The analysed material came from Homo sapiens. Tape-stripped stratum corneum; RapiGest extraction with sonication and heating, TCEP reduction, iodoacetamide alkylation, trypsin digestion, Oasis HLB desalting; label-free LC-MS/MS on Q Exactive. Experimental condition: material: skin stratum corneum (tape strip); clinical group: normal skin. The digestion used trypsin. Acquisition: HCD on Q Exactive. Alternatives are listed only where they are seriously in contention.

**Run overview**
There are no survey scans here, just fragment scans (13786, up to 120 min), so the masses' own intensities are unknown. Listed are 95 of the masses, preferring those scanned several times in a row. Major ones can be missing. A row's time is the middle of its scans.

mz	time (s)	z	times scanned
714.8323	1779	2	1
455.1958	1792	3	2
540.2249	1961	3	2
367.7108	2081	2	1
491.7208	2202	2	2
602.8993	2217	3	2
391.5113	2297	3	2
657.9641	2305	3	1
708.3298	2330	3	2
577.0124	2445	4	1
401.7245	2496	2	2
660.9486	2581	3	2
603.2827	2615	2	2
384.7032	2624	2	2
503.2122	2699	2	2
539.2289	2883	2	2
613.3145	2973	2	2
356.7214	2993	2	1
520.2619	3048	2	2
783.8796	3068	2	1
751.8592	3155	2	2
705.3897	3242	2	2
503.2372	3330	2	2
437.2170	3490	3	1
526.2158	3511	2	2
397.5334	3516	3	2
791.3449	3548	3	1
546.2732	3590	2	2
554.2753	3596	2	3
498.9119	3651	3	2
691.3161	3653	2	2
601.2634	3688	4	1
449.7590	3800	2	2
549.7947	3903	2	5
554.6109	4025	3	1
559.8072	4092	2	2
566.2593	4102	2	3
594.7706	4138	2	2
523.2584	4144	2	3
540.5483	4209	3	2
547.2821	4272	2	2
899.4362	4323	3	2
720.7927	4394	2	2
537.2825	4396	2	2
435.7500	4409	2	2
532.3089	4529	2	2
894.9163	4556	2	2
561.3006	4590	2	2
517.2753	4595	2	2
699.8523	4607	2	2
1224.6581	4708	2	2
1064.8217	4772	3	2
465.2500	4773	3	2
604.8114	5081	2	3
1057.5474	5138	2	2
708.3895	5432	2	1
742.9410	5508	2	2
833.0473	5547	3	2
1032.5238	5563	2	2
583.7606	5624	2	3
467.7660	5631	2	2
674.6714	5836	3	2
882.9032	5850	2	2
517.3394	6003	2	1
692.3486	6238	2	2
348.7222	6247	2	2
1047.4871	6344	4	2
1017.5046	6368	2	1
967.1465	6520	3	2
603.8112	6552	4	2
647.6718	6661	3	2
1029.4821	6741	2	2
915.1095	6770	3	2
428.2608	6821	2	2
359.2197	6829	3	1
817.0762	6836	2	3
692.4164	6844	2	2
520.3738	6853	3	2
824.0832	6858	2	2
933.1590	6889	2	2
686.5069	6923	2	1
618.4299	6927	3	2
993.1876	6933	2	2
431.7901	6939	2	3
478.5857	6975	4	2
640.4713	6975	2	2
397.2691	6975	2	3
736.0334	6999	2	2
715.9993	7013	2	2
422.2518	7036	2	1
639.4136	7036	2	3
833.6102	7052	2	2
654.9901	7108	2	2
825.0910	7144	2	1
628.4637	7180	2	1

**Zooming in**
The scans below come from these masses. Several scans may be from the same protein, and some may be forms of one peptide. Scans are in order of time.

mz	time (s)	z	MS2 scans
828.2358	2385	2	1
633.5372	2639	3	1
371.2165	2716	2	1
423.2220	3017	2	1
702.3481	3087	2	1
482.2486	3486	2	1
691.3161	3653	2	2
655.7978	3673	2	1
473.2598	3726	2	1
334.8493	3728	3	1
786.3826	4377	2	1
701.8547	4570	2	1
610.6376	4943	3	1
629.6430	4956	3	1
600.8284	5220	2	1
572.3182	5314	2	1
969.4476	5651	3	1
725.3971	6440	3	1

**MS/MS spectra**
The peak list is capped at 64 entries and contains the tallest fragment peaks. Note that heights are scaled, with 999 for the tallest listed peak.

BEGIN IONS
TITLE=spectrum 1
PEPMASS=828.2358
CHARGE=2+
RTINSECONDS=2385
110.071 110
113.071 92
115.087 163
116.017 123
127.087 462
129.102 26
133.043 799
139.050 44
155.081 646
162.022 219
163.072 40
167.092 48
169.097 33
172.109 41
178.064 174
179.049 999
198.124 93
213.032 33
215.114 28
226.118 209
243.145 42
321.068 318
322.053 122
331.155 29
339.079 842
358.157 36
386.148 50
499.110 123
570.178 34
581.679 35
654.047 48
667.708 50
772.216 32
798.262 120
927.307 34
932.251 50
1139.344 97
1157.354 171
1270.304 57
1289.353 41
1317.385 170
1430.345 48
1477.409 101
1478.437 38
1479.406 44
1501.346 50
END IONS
Rank 1: GPAC(+57.02)C(+57.02)DHEDDC(+57.02)C(+57.02)C(+57.02), firm, 99%
From: Protein KPLCE (KPLCE, Q5T750)
What each peak is:
110.071 → imm. H
127.087 → a(2)
133.043 → imm. C(cam)
155.081 → b(2)
169.097 → int(PA)
179.049 → y(1)
198.124 → a(3)
226.118 → b(3)
321.068 → y(2)-18
339.079 → y(2)
386.148 → b(4)
499.110 → y(3)
570.178 → b(10)-18^2
798.262 → b(7)
927.307 → b(8)
1139.344 → b(10)-18
1157.354 → b(10)
1270.304 → y(9)
1317.385 → b(11)
1430.345 → y(10)
1477.409 → b(12)

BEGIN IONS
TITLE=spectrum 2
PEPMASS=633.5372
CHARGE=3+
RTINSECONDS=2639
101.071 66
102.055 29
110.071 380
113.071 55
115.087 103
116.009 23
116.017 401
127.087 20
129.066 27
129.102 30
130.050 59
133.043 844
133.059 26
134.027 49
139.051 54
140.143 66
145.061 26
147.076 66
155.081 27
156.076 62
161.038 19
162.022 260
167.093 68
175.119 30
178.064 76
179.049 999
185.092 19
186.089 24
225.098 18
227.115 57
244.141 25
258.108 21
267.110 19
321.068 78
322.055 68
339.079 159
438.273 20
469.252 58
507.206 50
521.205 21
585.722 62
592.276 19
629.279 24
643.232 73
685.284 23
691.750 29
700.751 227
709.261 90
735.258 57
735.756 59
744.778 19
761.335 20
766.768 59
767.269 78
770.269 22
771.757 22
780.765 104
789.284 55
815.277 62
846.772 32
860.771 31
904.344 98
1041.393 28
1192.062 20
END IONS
Relative to scan 1, the neutral mass is about 243.13 Da heavier. Shared peaks include scan 1's y(1) and y(2). Shifted by that mass: that scan's b(3) to 469.252 (b(5) here), b(4) to 629.279 (b(6) here), b(7) to 1041.393 (b(9) here).
Rank 1: SRGPAC(+57.02)C(+57.02)DHEDDC(+57.02)C(+57.02)C(+57.02), firm, 99%
From: Protein KPLCE (KPLCE, Q5T750)
What each peak is:
102.055 → imm. E
110.071 → imm. H
127.087 → int(GP-28)
133.043 → imm. C(cam)
155.081 → int(GP)
161.038 → y(1)-18
179.049 → y(1)
227.115 → b(2)-17
244.141 → b(2)
267.110 → int(HE)
321.068 → y(2)-18
339.079 → y(2)
469.252 → b(5)
521.205 → b(9)^2
585.722 → b(10)^2
629.279 → b(6)
643.232 → b(11)^2
691.750 → b(12)-18^2
700.751 → b(12)^2
771.757 → b(13)-18^2
780.765 → b(13)^2
860.771 → b(14)^2
904.344 → b(8)
1041.393 → b(9)

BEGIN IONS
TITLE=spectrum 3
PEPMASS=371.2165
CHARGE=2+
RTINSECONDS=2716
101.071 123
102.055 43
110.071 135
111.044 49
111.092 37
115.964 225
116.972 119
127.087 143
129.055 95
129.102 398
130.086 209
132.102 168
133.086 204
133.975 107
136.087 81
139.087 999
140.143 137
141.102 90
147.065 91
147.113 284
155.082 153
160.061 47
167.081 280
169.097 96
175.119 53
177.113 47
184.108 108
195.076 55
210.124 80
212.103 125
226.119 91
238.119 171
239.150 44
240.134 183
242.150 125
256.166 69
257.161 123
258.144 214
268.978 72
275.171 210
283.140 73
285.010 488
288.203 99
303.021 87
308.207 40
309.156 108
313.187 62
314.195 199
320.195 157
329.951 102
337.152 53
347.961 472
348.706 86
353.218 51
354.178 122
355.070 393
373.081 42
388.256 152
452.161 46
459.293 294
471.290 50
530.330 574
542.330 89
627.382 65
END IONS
Rank 1: (+57.02)-GPAAIQK, fair, 80%; alternatively other, speculative, 20%
From: Keratin, type I cytoskeletal 9 (KRT9, P35527) (or a close relative), if the peptide is right
What each peak is:
101.071 → imm. Q
129.102 → y(1)-18
130.086 → y(1)-17
147.113 → y(1)
184.108 → a(2)
212.103 → b(2)
240.134 → int(PAA)
256.166 → int(AAI)
257.161 → y(2)-18
258.144 → y(2)-17
275.171 → y(2)
283.140 → b(3)
313.187 → int(AIQ)
314.195 → y(6)^2
353.218 → int(PAAI)
354.178 → b(4)
388.256 → y(3)
459.293 → y(4)
530.330 → y(5)
627.382 → y(6)

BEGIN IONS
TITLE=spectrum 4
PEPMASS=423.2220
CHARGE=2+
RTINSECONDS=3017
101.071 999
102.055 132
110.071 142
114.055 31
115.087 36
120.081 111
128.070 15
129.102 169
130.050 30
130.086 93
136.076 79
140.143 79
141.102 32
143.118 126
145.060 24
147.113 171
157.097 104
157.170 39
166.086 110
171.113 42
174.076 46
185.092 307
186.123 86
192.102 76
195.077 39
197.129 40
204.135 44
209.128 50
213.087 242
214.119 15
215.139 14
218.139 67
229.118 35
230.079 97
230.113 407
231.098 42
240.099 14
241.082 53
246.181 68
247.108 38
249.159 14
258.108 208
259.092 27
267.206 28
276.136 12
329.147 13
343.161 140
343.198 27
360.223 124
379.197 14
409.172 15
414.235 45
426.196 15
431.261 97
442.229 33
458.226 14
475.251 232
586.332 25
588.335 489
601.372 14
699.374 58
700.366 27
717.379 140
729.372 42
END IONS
Rank 1: (+57.02)-AEIDNVK, fair, 75%; alternatively other, speculative, 25%
From: Keratin, type II cytoskeletal 5 (KRT5, P13647) (or a close relative), if the peptide is right
What each peak is:
101.071 → a(1)
102.055 → imm. E
129.102 → y(1)-18
130.086 → y(1)-17
147.113 → y(1)
186.123 → int(NV-28)
214.119 → int(NV)
229.118 → int(ID)
230.079 → int(DN)
230.113 → a(2)
240.099 → b(2)-18
246.181 → y(2)
258.108 → b(2)
329.147 → int(DNV)
343.161 → int(IDN)
343.198 → a(3)
360.223 → y(3)
442.229 → int(IDNV)
458.226 → y(4)-17
475.251 → y(4)
588.335 → y(5)
717.379 → y(6)

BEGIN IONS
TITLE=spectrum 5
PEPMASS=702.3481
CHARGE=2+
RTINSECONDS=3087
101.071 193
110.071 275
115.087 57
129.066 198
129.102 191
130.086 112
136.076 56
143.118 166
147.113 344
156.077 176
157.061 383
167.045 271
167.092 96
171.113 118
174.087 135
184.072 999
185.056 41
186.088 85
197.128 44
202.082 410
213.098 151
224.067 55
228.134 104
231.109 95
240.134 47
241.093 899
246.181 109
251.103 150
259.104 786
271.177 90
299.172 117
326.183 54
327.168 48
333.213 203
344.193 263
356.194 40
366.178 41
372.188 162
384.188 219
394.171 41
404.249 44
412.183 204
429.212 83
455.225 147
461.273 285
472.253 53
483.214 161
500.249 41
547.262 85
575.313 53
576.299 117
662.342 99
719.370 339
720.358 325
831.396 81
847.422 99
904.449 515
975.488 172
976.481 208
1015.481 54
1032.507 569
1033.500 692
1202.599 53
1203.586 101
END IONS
Rank 1: (+57.02)-GSGLGAGQGSNGASVK, fair, 70%; alternatively other, speculative, 30%
From: Protein KPLCE (KPLCE, Q5T750), if the peptide is right
What each peak is:
101.071 → imm. Q
129.066 → int(GA)
129.102 → y(1)-18
130.086 → y(1)-17
143.118 → int(GL-28)
147.113 → y(1)
171.113 → int(GL)
174.087 → a(2)
184.072 → b(2)-18
186.088 → int(GQ)
202.082 → b(2)
228.134 → int(GLG)
231.109 → a(3)
241.093 → b(3)-18
246.181 → y(2)
259.104 → b(3)
299.172 → int(GLGA)
333.213 → y(3)
344.193 → a(4)
372.188 → b(4)
404.249 → y(4)
429.212 → b(5)
461.273 → y(5)
472.253 → a(6)
500.249 → b(6)
575.313 → y(6)
662.342 → y(7)
719.370 → y(8)
847.422 → y(9)
904.449 → y(10)
975.488 → y(11)
1015.481 → y(12)-17
1032.507 → y(12)
1202.599 → y(14)

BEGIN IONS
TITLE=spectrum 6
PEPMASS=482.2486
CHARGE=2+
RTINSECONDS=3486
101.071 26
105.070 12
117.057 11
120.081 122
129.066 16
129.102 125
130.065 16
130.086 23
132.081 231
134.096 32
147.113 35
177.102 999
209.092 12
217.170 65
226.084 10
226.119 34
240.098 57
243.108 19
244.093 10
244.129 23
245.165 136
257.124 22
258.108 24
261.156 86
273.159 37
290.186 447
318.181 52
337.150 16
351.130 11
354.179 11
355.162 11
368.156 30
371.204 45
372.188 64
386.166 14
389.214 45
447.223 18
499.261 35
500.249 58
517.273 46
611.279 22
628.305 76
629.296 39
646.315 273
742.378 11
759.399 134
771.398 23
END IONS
Rank 1: (+57.02)-FLEQQNK, good, 85%; alternatively other, speculative, 15%
From: Keratin, type II cytoskeletal 5 (KRT5, P13647) (or a close relative)
What each peak is:
101.071 → imm. Q
120.081 → imm. F
129.102 → y(1)-18
130.086 → y(1)-17
147.113 → y(1)
177.102 → a(1)
240.098 → int(EQ-18)
243.108 → int(QN)
244.129 → y(2)-17
257.124 → int(QQ)
258.108 → int(EQ)
261.156 → y(2)
290.186 → a(2)
318.181 → b(2)
368.156 → int(EQQ-18)
371.204 → y(3)-18
372.188 → y(3)-17
386.166 → int(EQQ)
389.214 → y(3)
447.223 → b(3)
499.261 → y(4)-18
500.249 → y(4)-17
517.273 → y(4)
628.305 → y(5)-18
646.315 → y(5)
742.378 → y(6)-17
759.399 → y(6)

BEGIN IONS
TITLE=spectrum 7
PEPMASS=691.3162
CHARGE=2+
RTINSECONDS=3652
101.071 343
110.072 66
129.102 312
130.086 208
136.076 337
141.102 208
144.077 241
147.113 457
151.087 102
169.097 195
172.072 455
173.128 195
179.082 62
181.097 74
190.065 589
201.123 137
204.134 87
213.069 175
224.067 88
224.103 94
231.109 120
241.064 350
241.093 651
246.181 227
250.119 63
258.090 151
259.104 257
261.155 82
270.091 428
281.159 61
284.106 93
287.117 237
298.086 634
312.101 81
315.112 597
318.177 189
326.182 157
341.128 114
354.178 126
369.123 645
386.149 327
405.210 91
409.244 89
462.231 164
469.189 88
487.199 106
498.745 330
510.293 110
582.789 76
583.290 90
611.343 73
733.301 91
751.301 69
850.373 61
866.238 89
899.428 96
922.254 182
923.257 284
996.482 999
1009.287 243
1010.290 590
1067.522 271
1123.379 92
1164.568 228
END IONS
Rank 1: (+57.02)-C(+57.02)PAPC(+57.02)QTTYVK, good, 90%
From: Protein KPLCE (KPLCE, Q5T750)
What each peak is:
101.071 → imm. Q
129.102 → y(1)-18
130.086 → y(1)-17
136.076 → imm. Y
147.113 → y(1)
190.065 → a(1)
246.181 → y(2)
287.117 → a(2)
315.112 → b(2)
386.149 → b(3)
409.244 → y(3)
487.199 → int(PC(+57.02)QT)
498.745 → y(8)^2
510.293 → y(4)
582.789 → y(10)^2
583.290 → y(10)^2+i
611.343 → y(5)
899.428 → y(7)
996.482 → y(8)
1067.522 → y(9)
1164.568 → y(10)

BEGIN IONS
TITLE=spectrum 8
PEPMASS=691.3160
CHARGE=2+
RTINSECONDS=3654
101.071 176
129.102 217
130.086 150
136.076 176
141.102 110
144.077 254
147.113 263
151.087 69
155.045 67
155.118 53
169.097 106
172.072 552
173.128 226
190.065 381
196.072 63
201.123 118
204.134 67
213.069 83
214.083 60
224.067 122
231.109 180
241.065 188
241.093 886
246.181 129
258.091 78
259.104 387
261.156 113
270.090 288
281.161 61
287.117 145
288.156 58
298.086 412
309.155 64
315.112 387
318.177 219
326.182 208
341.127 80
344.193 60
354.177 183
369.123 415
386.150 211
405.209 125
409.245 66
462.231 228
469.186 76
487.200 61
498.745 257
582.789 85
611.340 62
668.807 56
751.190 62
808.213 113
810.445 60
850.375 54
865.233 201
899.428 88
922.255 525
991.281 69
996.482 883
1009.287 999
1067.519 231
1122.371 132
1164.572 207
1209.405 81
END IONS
Same precursor as scan 7 and at about the same time. Recurring here: that scan's y(3), y(5), y(7), y(8), y(8)^2, y(9), y(10) and y(10)^2.
Rank 1: (+57.02)-C(+57.02)PAPC(+57.02)QTTYVK, good, 90%
From: Protein KPLCE (KPLCE, Q5T750)
What each peak is:
101.071 → imm. Q
129.102 → y(1)-18
130.086 → y(1)-17
136.076 → imm. Y
147.113 → y(1)
190.065 → a(1)
246.181 → y(2)
287.117 → a(2)
315.112 → b(2)
386.150 → b(3)
409.245 → y(3)
487.200 → int(PC(+57.02)QT)
498.745 → y(8)^2
582.789 → y(10)^2
611.340 → y(5)
899.428 → y(7)
996.482 → y(8)
1067.519 → y(9)
1164.572 → y(10)

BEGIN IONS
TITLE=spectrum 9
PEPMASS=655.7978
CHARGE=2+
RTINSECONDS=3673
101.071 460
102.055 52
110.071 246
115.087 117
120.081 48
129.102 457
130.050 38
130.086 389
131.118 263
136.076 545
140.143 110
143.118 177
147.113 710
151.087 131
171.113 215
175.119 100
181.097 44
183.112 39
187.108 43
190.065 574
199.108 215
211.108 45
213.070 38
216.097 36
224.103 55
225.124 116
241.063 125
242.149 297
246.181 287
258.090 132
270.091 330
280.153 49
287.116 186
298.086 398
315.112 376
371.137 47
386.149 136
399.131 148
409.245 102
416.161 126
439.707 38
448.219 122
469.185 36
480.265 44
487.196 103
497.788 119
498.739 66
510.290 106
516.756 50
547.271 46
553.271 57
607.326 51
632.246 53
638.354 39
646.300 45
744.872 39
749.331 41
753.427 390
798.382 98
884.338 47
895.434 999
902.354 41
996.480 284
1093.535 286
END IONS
Rank 1: (+57.02)-C(+57.02)PTPC(+57.02)QTYVK, good, 90%
From: Protein KPLCE (KPLCE, Q5T750)
What each peak is:
101.071 → imm. Q
129.102 → y(1)-18
130.086 → y(1)-17
136.076 → imm. Y
147.113 → y(1)
171.113 → int(PT-28)
181.097 → int(PT-18)
190.065 → a(1)
199.108 → int(PT)
246.181 → y(2)
258.090 → int(PC(+57.02))
287.116 → a(2)
315.112 → b(2)
386.149 → int(PC(+57.02)Q)
409.245 → y(3)
416.161 → b(3)
439.707 → y(7)-17^2
448.219 → y(7)^2
487.196 → int(TPC(+57.02)Q)
498.739 → y(8)^2
510.290 → y(4)
547.271 → y(9)^2
638.354 → y(5)
749.331 → int(PC(+57.02)QTYV)
798.382 → y(6)
884.338 → b(7)-18
895.434 → y(7)
902.354 → b(7)
996.480 → y(8)
1093.535 → y(9)

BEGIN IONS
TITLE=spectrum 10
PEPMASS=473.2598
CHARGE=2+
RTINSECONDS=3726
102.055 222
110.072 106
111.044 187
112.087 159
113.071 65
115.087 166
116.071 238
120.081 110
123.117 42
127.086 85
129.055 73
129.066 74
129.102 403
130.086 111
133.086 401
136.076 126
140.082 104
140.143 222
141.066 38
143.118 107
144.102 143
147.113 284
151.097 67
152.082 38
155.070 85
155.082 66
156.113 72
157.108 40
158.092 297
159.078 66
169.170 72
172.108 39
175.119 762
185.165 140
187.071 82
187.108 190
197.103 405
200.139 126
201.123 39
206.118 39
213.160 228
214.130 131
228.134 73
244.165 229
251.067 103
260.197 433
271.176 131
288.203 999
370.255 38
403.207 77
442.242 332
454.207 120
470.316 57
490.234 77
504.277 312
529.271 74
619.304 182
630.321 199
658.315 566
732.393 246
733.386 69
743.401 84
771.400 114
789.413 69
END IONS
Rank 1: GRLDSELR, firm, 99%
From: Keratin, type II cytoskeletal 5 (KRT5, P13647) (or a close relative)
What each peak is:
102.055 → imm. E
112.087 → imm. R-17
157.108 → y(1)-18
158.092 → y(1)-17
175.119 → y(1)
197.103 → b(2)-17
214.130 → b(2)
271.176 → y(2)-17
288.203 → y(2)
442.242 → b(4)
504.277 → y(4)
529.271 → b(5)
619.304 → y(5)
630.321 → a(6)
658.315 → b(6)
732.393 → y(6)
743.401 → a(7)
771.400 → b(7)

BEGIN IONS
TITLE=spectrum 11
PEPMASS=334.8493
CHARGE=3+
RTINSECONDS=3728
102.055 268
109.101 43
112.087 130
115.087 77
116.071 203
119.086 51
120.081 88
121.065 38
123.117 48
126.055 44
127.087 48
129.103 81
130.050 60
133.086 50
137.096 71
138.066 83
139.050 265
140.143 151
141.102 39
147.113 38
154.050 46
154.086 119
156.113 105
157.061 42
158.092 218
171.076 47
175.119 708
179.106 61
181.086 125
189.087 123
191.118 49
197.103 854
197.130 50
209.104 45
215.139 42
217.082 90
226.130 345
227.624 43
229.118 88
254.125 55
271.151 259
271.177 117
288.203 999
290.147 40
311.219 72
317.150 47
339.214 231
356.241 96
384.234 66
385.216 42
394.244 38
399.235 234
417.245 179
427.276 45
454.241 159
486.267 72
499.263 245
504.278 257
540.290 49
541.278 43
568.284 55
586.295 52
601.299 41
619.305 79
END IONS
Against scan 10, this peptide measures about 57.02 Da heavier. The peaks in common include scan 10's y(1), y(2), y(4) and y(5). Shifted by that mass: scan 10's b(2) to 271.151, b(4) to 499.263, b(5) to 586.295.
Rank 1: (+57.02)-GRLDSELR, fair, 75%; alternatively other, speculative, 25%
From: Keratin, type II cytoskeletal 5 (KRT5, P13647) (or a close relative), if the peptide is right
What each peak is:
102.055 → imm. E
112.087 → imm. R-17
158.092 → y(1)-17
175.119 → y(1)
189.087 → int(SE-28)
217.082 → int(SE)
229.118 → int(LD)
254.125 → b(2)-17
271.151 → b(2)
271.177 → y(2)-17
288.203 → y(2)
356.241 → a(3)
384.234 → b(3)
399.235 → y(3)-18
417.245 → y(3)
486.267 → y(4)-18
499.263 → b(4)
504.278 → y(4)
568.284 → b(5)-18
586.295 → b(5)
601.299 → y(5)-18
619.305 → y(5)

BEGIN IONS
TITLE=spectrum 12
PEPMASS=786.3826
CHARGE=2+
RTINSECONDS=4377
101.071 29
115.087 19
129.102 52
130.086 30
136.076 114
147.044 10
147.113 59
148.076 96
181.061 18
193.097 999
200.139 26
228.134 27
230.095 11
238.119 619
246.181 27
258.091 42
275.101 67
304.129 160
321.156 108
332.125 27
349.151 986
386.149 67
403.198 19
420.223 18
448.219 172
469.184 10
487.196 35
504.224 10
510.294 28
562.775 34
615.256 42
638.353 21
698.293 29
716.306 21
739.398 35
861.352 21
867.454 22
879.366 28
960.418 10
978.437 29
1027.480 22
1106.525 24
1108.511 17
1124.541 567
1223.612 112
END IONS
Rank 1: (+57.02)-YQVPC(+57.02)QTQTYVK, fair, 70%; alternatively other, speculative, 30%
From: Protein KPLCE (KPLCE, Q5T750), if the peptide is right
What each peak is:
101.071 → imm. Q
129.102 → y(1)-18
130.086 → y(1)-17
136.076 → imm. Y
147.113 → y(1)
193.097 → a(1)
200.139 → int(QV-28)
228.134 → int(QV)
230.095 → int(PC(+57.02)-28)
246.181 → y(2)
258.091 → int(PC(+57.02))
321.156 → a(2)
332.125 → b(2)-17
349.151 → b(2)
386.149 → int(PC(+57.02)Q)
420.223 → a(3)
448.219 → b(3)
487.196 → int(PC(+57.02)QT)
510.294 → y(4)
562.775 → y(9)^2
615.256 → int(PC(+57.02)QTQ)
638.353 → y(5)
716.306 → int(PC(+57.02)QTQT)
739.398 → y(6)
867.454 → y(7)
1027.480 → y(8)
1106.525 → y(9)-18
1124.541 → y(9)
1223.612 → y(10)

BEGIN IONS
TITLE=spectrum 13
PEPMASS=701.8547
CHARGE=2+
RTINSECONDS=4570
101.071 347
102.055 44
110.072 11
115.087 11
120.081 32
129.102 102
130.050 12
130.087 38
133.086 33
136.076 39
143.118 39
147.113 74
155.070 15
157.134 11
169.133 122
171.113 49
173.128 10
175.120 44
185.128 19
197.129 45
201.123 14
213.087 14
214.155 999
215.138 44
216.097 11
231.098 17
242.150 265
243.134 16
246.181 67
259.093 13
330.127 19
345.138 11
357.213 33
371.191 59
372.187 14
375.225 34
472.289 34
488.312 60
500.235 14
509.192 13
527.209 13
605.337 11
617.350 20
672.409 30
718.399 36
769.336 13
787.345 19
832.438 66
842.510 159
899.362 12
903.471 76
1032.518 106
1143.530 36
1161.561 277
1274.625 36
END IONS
Rank 1: (+57.02)-ALEEANTELEVK, fair, 70%; alternatively other, speculative, 30%
From: Keratin, type I cytoskeletal 17 (KRT17, Q04695) (or a close relative), if the peptide is right
What each peak is:
101.071 → a(1)
102.055 → imm. E
129.102 → y(1)-18
130.087 → y(1)-17
147.113 → y(1)
213.087 → int(TE-18)
214.155 → a(2)
215.138 → int(LE-28)
216.097 → int(NT)
231.098 → int(TE)
242.150 → b(2)
243.134 → int(LE)
246.181 → y(2)
259.093 → int(EE)
330.127 → int(EEA)
345.138 → int(NTE)
357.213 → y(3)-18
371.191 → b(3)
375.225 → y(3)
488.312 → y(4)
500.235 → b(4)
617.350 → y(5)
718.399 → y(6)
769.336 → b(7)-17
832.438 → y(7)
903.471 → y(8)
1032.518 → y(9)
1161.561 → y(10)

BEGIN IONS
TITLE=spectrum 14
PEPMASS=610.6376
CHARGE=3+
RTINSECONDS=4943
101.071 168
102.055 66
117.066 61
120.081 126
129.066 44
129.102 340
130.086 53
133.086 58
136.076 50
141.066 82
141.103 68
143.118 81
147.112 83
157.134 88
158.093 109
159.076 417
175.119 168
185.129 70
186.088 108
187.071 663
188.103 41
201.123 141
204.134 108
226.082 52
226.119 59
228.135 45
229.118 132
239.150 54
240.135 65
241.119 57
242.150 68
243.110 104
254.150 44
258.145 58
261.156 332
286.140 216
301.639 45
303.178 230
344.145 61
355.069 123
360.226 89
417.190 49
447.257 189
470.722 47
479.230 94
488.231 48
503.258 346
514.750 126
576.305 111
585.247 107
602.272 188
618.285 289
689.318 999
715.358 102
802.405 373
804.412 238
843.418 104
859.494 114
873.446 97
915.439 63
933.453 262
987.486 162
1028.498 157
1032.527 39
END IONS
Rank 1: KQC(+57.02)ANLQNAIADAEQR, firm, 99%
From: Keratin, type II cytoskeletal 5 (KRT5, P13647) (or a close relative)
What each peak is:
101.071 → imm. Q
102.055 → imm. E
120.081 → b(2)-18^2
157.134 → int(AI-28)
158.093 → y(1)-17
159.076 → int(AD-28)
175.119 → y(1)
185.129 → int(AI)
186.088 → int(AN)
187.071 → int(AD)
228.135 → int(NL)
239.150 → b(2)-18
240.135 → b(2)-17
242.150 → int(LQ)
243.110 → int(QN)
301.639 → b(5)^2
303.178 → y(2)
417.190 → b(3)
470.722 → b(8)-17^2
479.230 → b(8)^2
488.231 → b(4)
503.258 → y(4)
514.750 → b(9)^2
585.247 → b(5)-17
602.272 → b(5)
618.285 → y(5)
689.318 → y(6)
715.358 → b(6)
802.405 → y(7)
843.418 → b(7)
873.446 → y(8)
987.486 → y(9)
1028.498 → b(9)

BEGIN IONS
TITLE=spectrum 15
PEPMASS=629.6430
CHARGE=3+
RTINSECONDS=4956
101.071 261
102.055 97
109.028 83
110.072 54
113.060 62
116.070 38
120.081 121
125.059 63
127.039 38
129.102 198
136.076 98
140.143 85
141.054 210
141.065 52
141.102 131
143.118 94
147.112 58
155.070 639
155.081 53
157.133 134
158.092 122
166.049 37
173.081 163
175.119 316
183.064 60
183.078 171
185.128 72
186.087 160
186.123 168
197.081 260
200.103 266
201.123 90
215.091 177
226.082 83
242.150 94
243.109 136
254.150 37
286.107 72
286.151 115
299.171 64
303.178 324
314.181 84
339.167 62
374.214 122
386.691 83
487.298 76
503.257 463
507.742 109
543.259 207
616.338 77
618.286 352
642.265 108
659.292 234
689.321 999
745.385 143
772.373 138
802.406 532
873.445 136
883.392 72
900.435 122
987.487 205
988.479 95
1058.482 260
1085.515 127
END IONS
Compared with scan 14, the neutral mass is about 57.02 Da heavier. The peaks in common include scan 14's y(1), y(2), y(4), y(5), y(6), y(7), y(8) and y(9). Moved by the same mass, divided by the ion's charge: scan 14's b(5) to 659.292, b(6) to 772.373, b(7) to 900.435, b(8)^2 to 507.742, b(9) to 1085.515.
Rank 1: (+57.02)-KQC(+57.02)ANLQNAIADAEQR, fair, 80%; alternatively other, speculative, 20%
From: Keratin, type II cytoskeletal 5 (KRT5, P13647) (or a close relative), if the peptide is right
What each peak is:
101.071 → imm. Q
102.055 → imm. E
157.133 → int(AI-28)
158.092 → y(1)-17
175.119 → y(1)
185.128 → int(AI)
186.087 → int(AN)
186.123 → b(1)
242.150 → int(LQ)
243.109 → int(QN)
286.151 → y(2)-17
299.171 → int(ANL)
303.178 → y(2)
314.181 → b(2)
386.691 → b(6)^2
503.257 → y(4)
507.742 → b(8)^2
543.259 → b(9)^2
618.286 → y(5)
642.265 → b(5)-17
659.292 → b(5)
689.321 → y(6)
772.373 → b(6)
802.406 → y(7)
873.445 → y(8)
900.435 → b(7)
987.487 → y(9)
1085.515 → b(9)

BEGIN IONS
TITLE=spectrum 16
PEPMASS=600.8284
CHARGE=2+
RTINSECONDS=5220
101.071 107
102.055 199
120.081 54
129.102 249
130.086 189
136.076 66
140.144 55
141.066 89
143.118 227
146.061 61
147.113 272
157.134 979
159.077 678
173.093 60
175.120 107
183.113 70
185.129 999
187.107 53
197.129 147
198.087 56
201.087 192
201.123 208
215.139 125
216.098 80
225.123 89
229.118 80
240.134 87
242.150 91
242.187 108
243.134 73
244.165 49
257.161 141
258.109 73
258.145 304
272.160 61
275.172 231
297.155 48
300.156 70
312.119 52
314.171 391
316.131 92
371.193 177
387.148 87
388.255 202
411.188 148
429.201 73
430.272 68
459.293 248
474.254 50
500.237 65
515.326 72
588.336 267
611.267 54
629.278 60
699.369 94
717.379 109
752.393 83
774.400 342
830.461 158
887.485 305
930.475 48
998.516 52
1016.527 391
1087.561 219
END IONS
Rank 1: LAE(+57.02)LEEALQK, tentative, 60%; alternatively LAELE(+57.02)EALQK, speculative, 10%; alternatively other, speculative, 30%
The doubt is over which residue is modified.
From: Keratin, type II cytoskeletal 5 (KRT5, P13647) (or a close relative), if the peptide is right
What each peak is under the best match:
101.071 → imm. Q
102.055 → imm. E
129.102 → y(1)-18
130.086 → y(1)-17
147.113 → y(1)
157.134 → a(2)
173.093 → int(EA-28)
185.129 → b(2)
201.087 → int(EA)
215.139 → int(LE-28)
225.123 → int(LE-18)
242.150 → int(LQ)
243.134 → int(LE)
257.161 → y(2)-18
258.109 → int(AE(+57.02))
258.145 → y(2)-17
272.160 → int(E(+57.02)L-28)
275.172 → y(2)
300.156 → int(E(+57.02)L)
314.171 → int(EAL)
371.193 → b(3)
388.255 → y(3)
411.188 → int(E(+57.02)LE-18)
429.201 → int(E(+57.02)LE)
459.293 → y(4)
500.237 → int(AE(+57.02)LE)
588.336 → y(5)
699.369 → y(6)-18
717.379 → y(6)
830.461 → y(7)
998.516 → y(8)-18
1016.527 → y(8)
1087.561 → y(9)

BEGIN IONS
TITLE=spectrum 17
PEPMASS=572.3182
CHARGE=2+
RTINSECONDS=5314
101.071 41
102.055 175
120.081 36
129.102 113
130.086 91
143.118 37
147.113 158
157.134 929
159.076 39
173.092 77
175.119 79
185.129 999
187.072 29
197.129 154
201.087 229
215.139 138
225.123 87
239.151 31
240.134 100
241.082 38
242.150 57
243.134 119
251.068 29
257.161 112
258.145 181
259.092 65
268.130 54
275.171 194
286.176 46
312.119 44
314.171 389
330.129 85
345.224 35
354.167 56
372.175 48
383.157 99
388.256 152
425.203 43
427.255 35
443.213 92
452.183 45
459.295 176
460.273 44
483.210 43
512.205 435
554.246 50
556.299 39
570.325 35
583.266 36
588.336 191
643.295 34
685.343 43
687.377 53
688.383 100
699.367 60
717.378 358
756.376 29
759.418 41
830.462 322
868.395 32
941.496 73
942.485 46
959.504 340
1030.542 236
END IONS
Rank 1: LAELEEALQK, firm, 99%
From: Keratin, type II cytoskeletal 5 (KRT5, P13647) (or a close relative)
What each peak is:
101.071 → imm. Q
102.055 → imm. E
129.102 → y(1)-18
130.086 → y(1)-17
147.113 → y(1)
157.134 → a(2)
173.092 → int(AE-28)
185.129 → b(2)
201.087 → int(AE)
215.139 → int(EL-28)
225.123 → int(EL-18)
241.082 → int(EE-18)
242.150 → int(LQ)
243.134 → int(EL)
257.161 → y(2)-18
258.145 → y(2)-17
259.092 → int(EE)
275.171 → y(2)
286.176 → a(3)
312.119 → int(EEA-18)
314.171 → b(3)
330.129 → int(EEA)
354.167 → int(ELE-18)
372.175 → int(ELE)
388.256 → y(3)
427.255 → b(4)
443.213 → int(AELE)
459.295 → y(4)
556.299 → b(5)
570.325 → y(5)-18
588.336 → y(5)
685.343 → b(6)
699.367 → y(6)-18
717.378 → y(6)
756.376 → b(7)
830.462 → y(7)
941.496 → y(8)-18
942.485 → y(8)-17
959.504 → y(8)
1030.542 → y(9)

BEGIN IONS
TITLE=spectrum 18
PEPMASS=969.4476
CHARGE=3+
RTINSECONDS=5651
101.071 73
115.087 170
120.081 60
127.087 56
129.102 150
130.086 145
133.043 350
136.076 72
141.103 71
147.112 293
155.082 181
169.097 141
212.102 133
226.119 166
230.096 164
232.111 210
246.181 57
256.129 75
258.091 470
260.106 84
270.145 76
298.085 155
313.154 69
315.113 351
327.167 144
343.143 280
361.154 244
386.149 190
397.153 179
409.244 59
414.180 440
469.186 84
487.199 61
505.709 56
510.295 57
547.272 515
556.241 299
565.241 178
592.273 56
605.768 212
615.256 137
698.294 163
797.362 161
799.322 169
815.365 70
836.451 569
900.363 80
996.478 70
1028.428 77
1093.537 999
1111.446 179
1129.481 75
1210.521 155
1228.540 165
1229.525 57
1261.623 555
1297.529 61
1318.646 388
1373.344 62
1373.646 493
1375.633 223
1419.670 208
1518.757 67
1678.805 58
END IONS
Rank 1: (+57.02)-C(+57.02)PVPC(+57.02)QTQTVC(+57.02)VTGPAPC(+57.02)PTQTYVK, tentative, 45%; alternatively other, tentative, 55%
From: Protein KPLCE (KPLCE, Q5T750), if the peptide is right
What each peak is:
101.071 → imm. Q
127.087 → int(GP-28)
129.102 → y(1)-18
130.086 → y(1)-17
133.043 → imm. C(cam)
136.076 → imm. Y
141.103 → int(PA-28)
147.112 → y(1)
155.082 → int(GP)
169.097 → int(PA)
226.119 → int(GPA)
230.096 → int(PC(+57.02)-28)
232.111 → int(VC(+57.02)-28)
246.181 → y(2)
256.129 → int(TGP)
258.091 → int(PC(+57.02))
260.106 → int(VC(+57.02))
315.113 → b(2)
327.167 → int(PTQ)
343.143 → int(TVC(+57.02)-18)
361.154 → int(TVC(+57.02))
386.149 → int(PC(+57.02)Q)
409.244 → y(3)
414.180 → b(3)
487.199 → int(PC(+57.02)QT)
510.295 → y(4)
547.272 → y(9)^2
615.256 → int(PC(+57.02)QTQ)
799.322 → b(6)
836.451 → y(7)
900.363 → b(7)
996.478 → y(8)
1028.428 → b(8)
1093.537 → y(9)
1129.481 → b(9)
1210.521 → b(10)-18
1228.540 → b(10)
1261.623 → y(11)
1318.646 → y(12)
1419.670 → y(13)
1518.757 → y(14)
1678.805 → y(15)

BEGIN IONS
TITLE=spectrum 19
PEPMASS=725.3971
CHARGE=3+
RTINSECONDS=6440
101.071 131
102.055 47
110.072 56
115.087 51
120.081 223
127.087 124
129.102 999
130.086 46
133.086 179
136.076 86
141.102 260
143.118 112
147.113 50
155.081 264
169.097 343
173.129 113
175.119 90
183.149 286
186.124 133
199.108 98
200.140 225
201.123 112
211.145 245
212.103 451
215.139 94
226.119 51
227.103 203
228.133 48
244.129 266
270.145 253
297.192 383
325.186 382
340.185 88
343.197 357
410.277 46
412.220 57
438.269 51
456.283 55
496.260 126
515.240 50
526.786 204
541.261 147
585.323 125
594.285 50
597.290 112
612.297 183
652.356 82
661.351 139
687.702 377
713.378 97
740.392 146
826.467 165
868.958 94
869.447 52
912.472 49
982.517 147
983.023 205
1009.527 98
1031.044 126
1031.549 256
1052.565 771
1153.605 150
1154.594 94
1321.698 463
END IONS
Rank 1: IPGGLSEAKPATPEIQEIVD(-18.01)K, good, 90%
From: Cystatin-A (CSTA, P01040)
What each peak is:
101.071 → imm. Q
102.055 → imm. E
129.102 → y(1)-18
130.086 → y(1)-17
147.113 → y(1)
183.149 → a(2)
211.145 → b(2)
212.103 → int(PGG)
226.119 → y(2)-18
227.103 → y(2)-17
228.133 → int(GGL)
244.129 → y(2)
270.145 → int(PAT)
297.192 → a(4)
325.186 → b(4)
340.185 → int(PEI)
343.197 → y(3)
410.277 → a(5)
412.220 → int(PGGLS)
438.269 → b(5)
456.283 → y(4)
526.786 → y(9)^2
541.261 → int(PGGLSE)
585.323 → y(5)
597.290 → int(PEIQE)
652.356 → y(12)-18^2
661.351 → y(12)^2
687.702 → y(20)^3
713.378 → y(6)
826.467 → y(7)
868.958 → y(16)^2
982.517 → y(19)^2
983.023 → y(19)^2+i
1031.044 → y(20)^2
1031.549 → y(20)^2+i
1052.565 → y(9)
1153.605 → y(10)
1321.698 → y(12)

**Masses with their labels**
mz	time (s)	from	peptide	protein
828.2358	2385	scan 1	GPAC(+57.02)C(+57.02)DHEDDC(+57.02)C(+57.02)C(+57.02)	KPLCE
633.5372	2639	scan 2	SRGPAC(+57.02)C(+57.02)DHEDDC(+57.02)C(+57.02)C(+57.02)	KPLCE
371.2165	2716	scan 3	(+57.02)-GPAAIQK (uncertain)	KRT9 (or a close relative), if the peptide is right
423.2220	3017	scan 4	(+57.02)-AEIDNVK (uncertain)	KRT5 (or a close relative), if the peptide is right
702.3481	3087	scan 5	(+57.02)-GSGLGAGQGSNGASVK (uncertain)	KPLCE, if the peptide is right
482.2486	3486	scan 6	(+57.02)-FLEQQNK	KRT5 (or a close relative)
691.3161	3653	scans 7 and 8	(+57.02)-C(+57.02)PAPC(+57.02)QTTYVK	KPLCE
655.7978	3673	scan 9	(+57.02)-C(+57.02)PTPC(+57.02)QTYVK	KPLCE
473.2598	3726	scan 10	GRLDSELR	KRT5 (or a close relative)
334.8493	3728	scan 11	(+57.02)-GRLDSELR (uncertain)	KRT5 (or a close relative), if the peptide is right
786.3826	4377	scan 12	(+57.02)-YQVPC(+57.02)QTQTYVK (uncertain)	KPLCE, if the peptide is right
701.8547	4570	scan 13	(+57.02)-ALEEANTELEVK (uncertain)	KRT17 (or a close relative), if the peptide is right
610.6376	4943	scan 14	KQC(+57.02)ANLQNAIADAEQR	KRT5 (or a close relative)
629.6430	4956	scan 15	(+57.02)-KQC(+57.02)ANLQNAIADAEQR (uncertain)	KRT5 (or a close relative), if the peptide is right
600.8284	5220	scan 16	LAE(+57.02)LEEALQK (uncertain)	KRT5 (or a close relative), if the peptide is right
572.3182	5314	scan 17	LAELEEALQK	KRT5 (or a close relative)
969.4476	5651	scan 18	(+57.02)-C(+57.02)PVPC(+57.02)QTQTVC(+57.02)VTGPAPC(+57.02)PTQTYVK (only a guess)	KPLCE, if the peptide is right
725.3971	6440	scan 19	IPGGLSEAKPATPEIQEIVD(-18.01)K	CSTA

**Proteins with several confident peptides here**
- Scans 1, 2, 7, 8 and 9: 4 peptides of Protein KPLCE (KPLCE, Q5T750). These scans cover residues 91-111 and 236-250 of its 250 residues. Scans 5, 12 and 18 may belong here too.
- Scans 6, 10, 14 and 17: 4 peptides of Keratin, type II cytoskeletal 5 (KRT5, P13647). These scans cover residues 188-194, 238-245, 405-420 and 432-441 of its 590 residues. 2 of the peptides could also come from a close relative. Scans 4, 11, 15 and 16 may belong here too.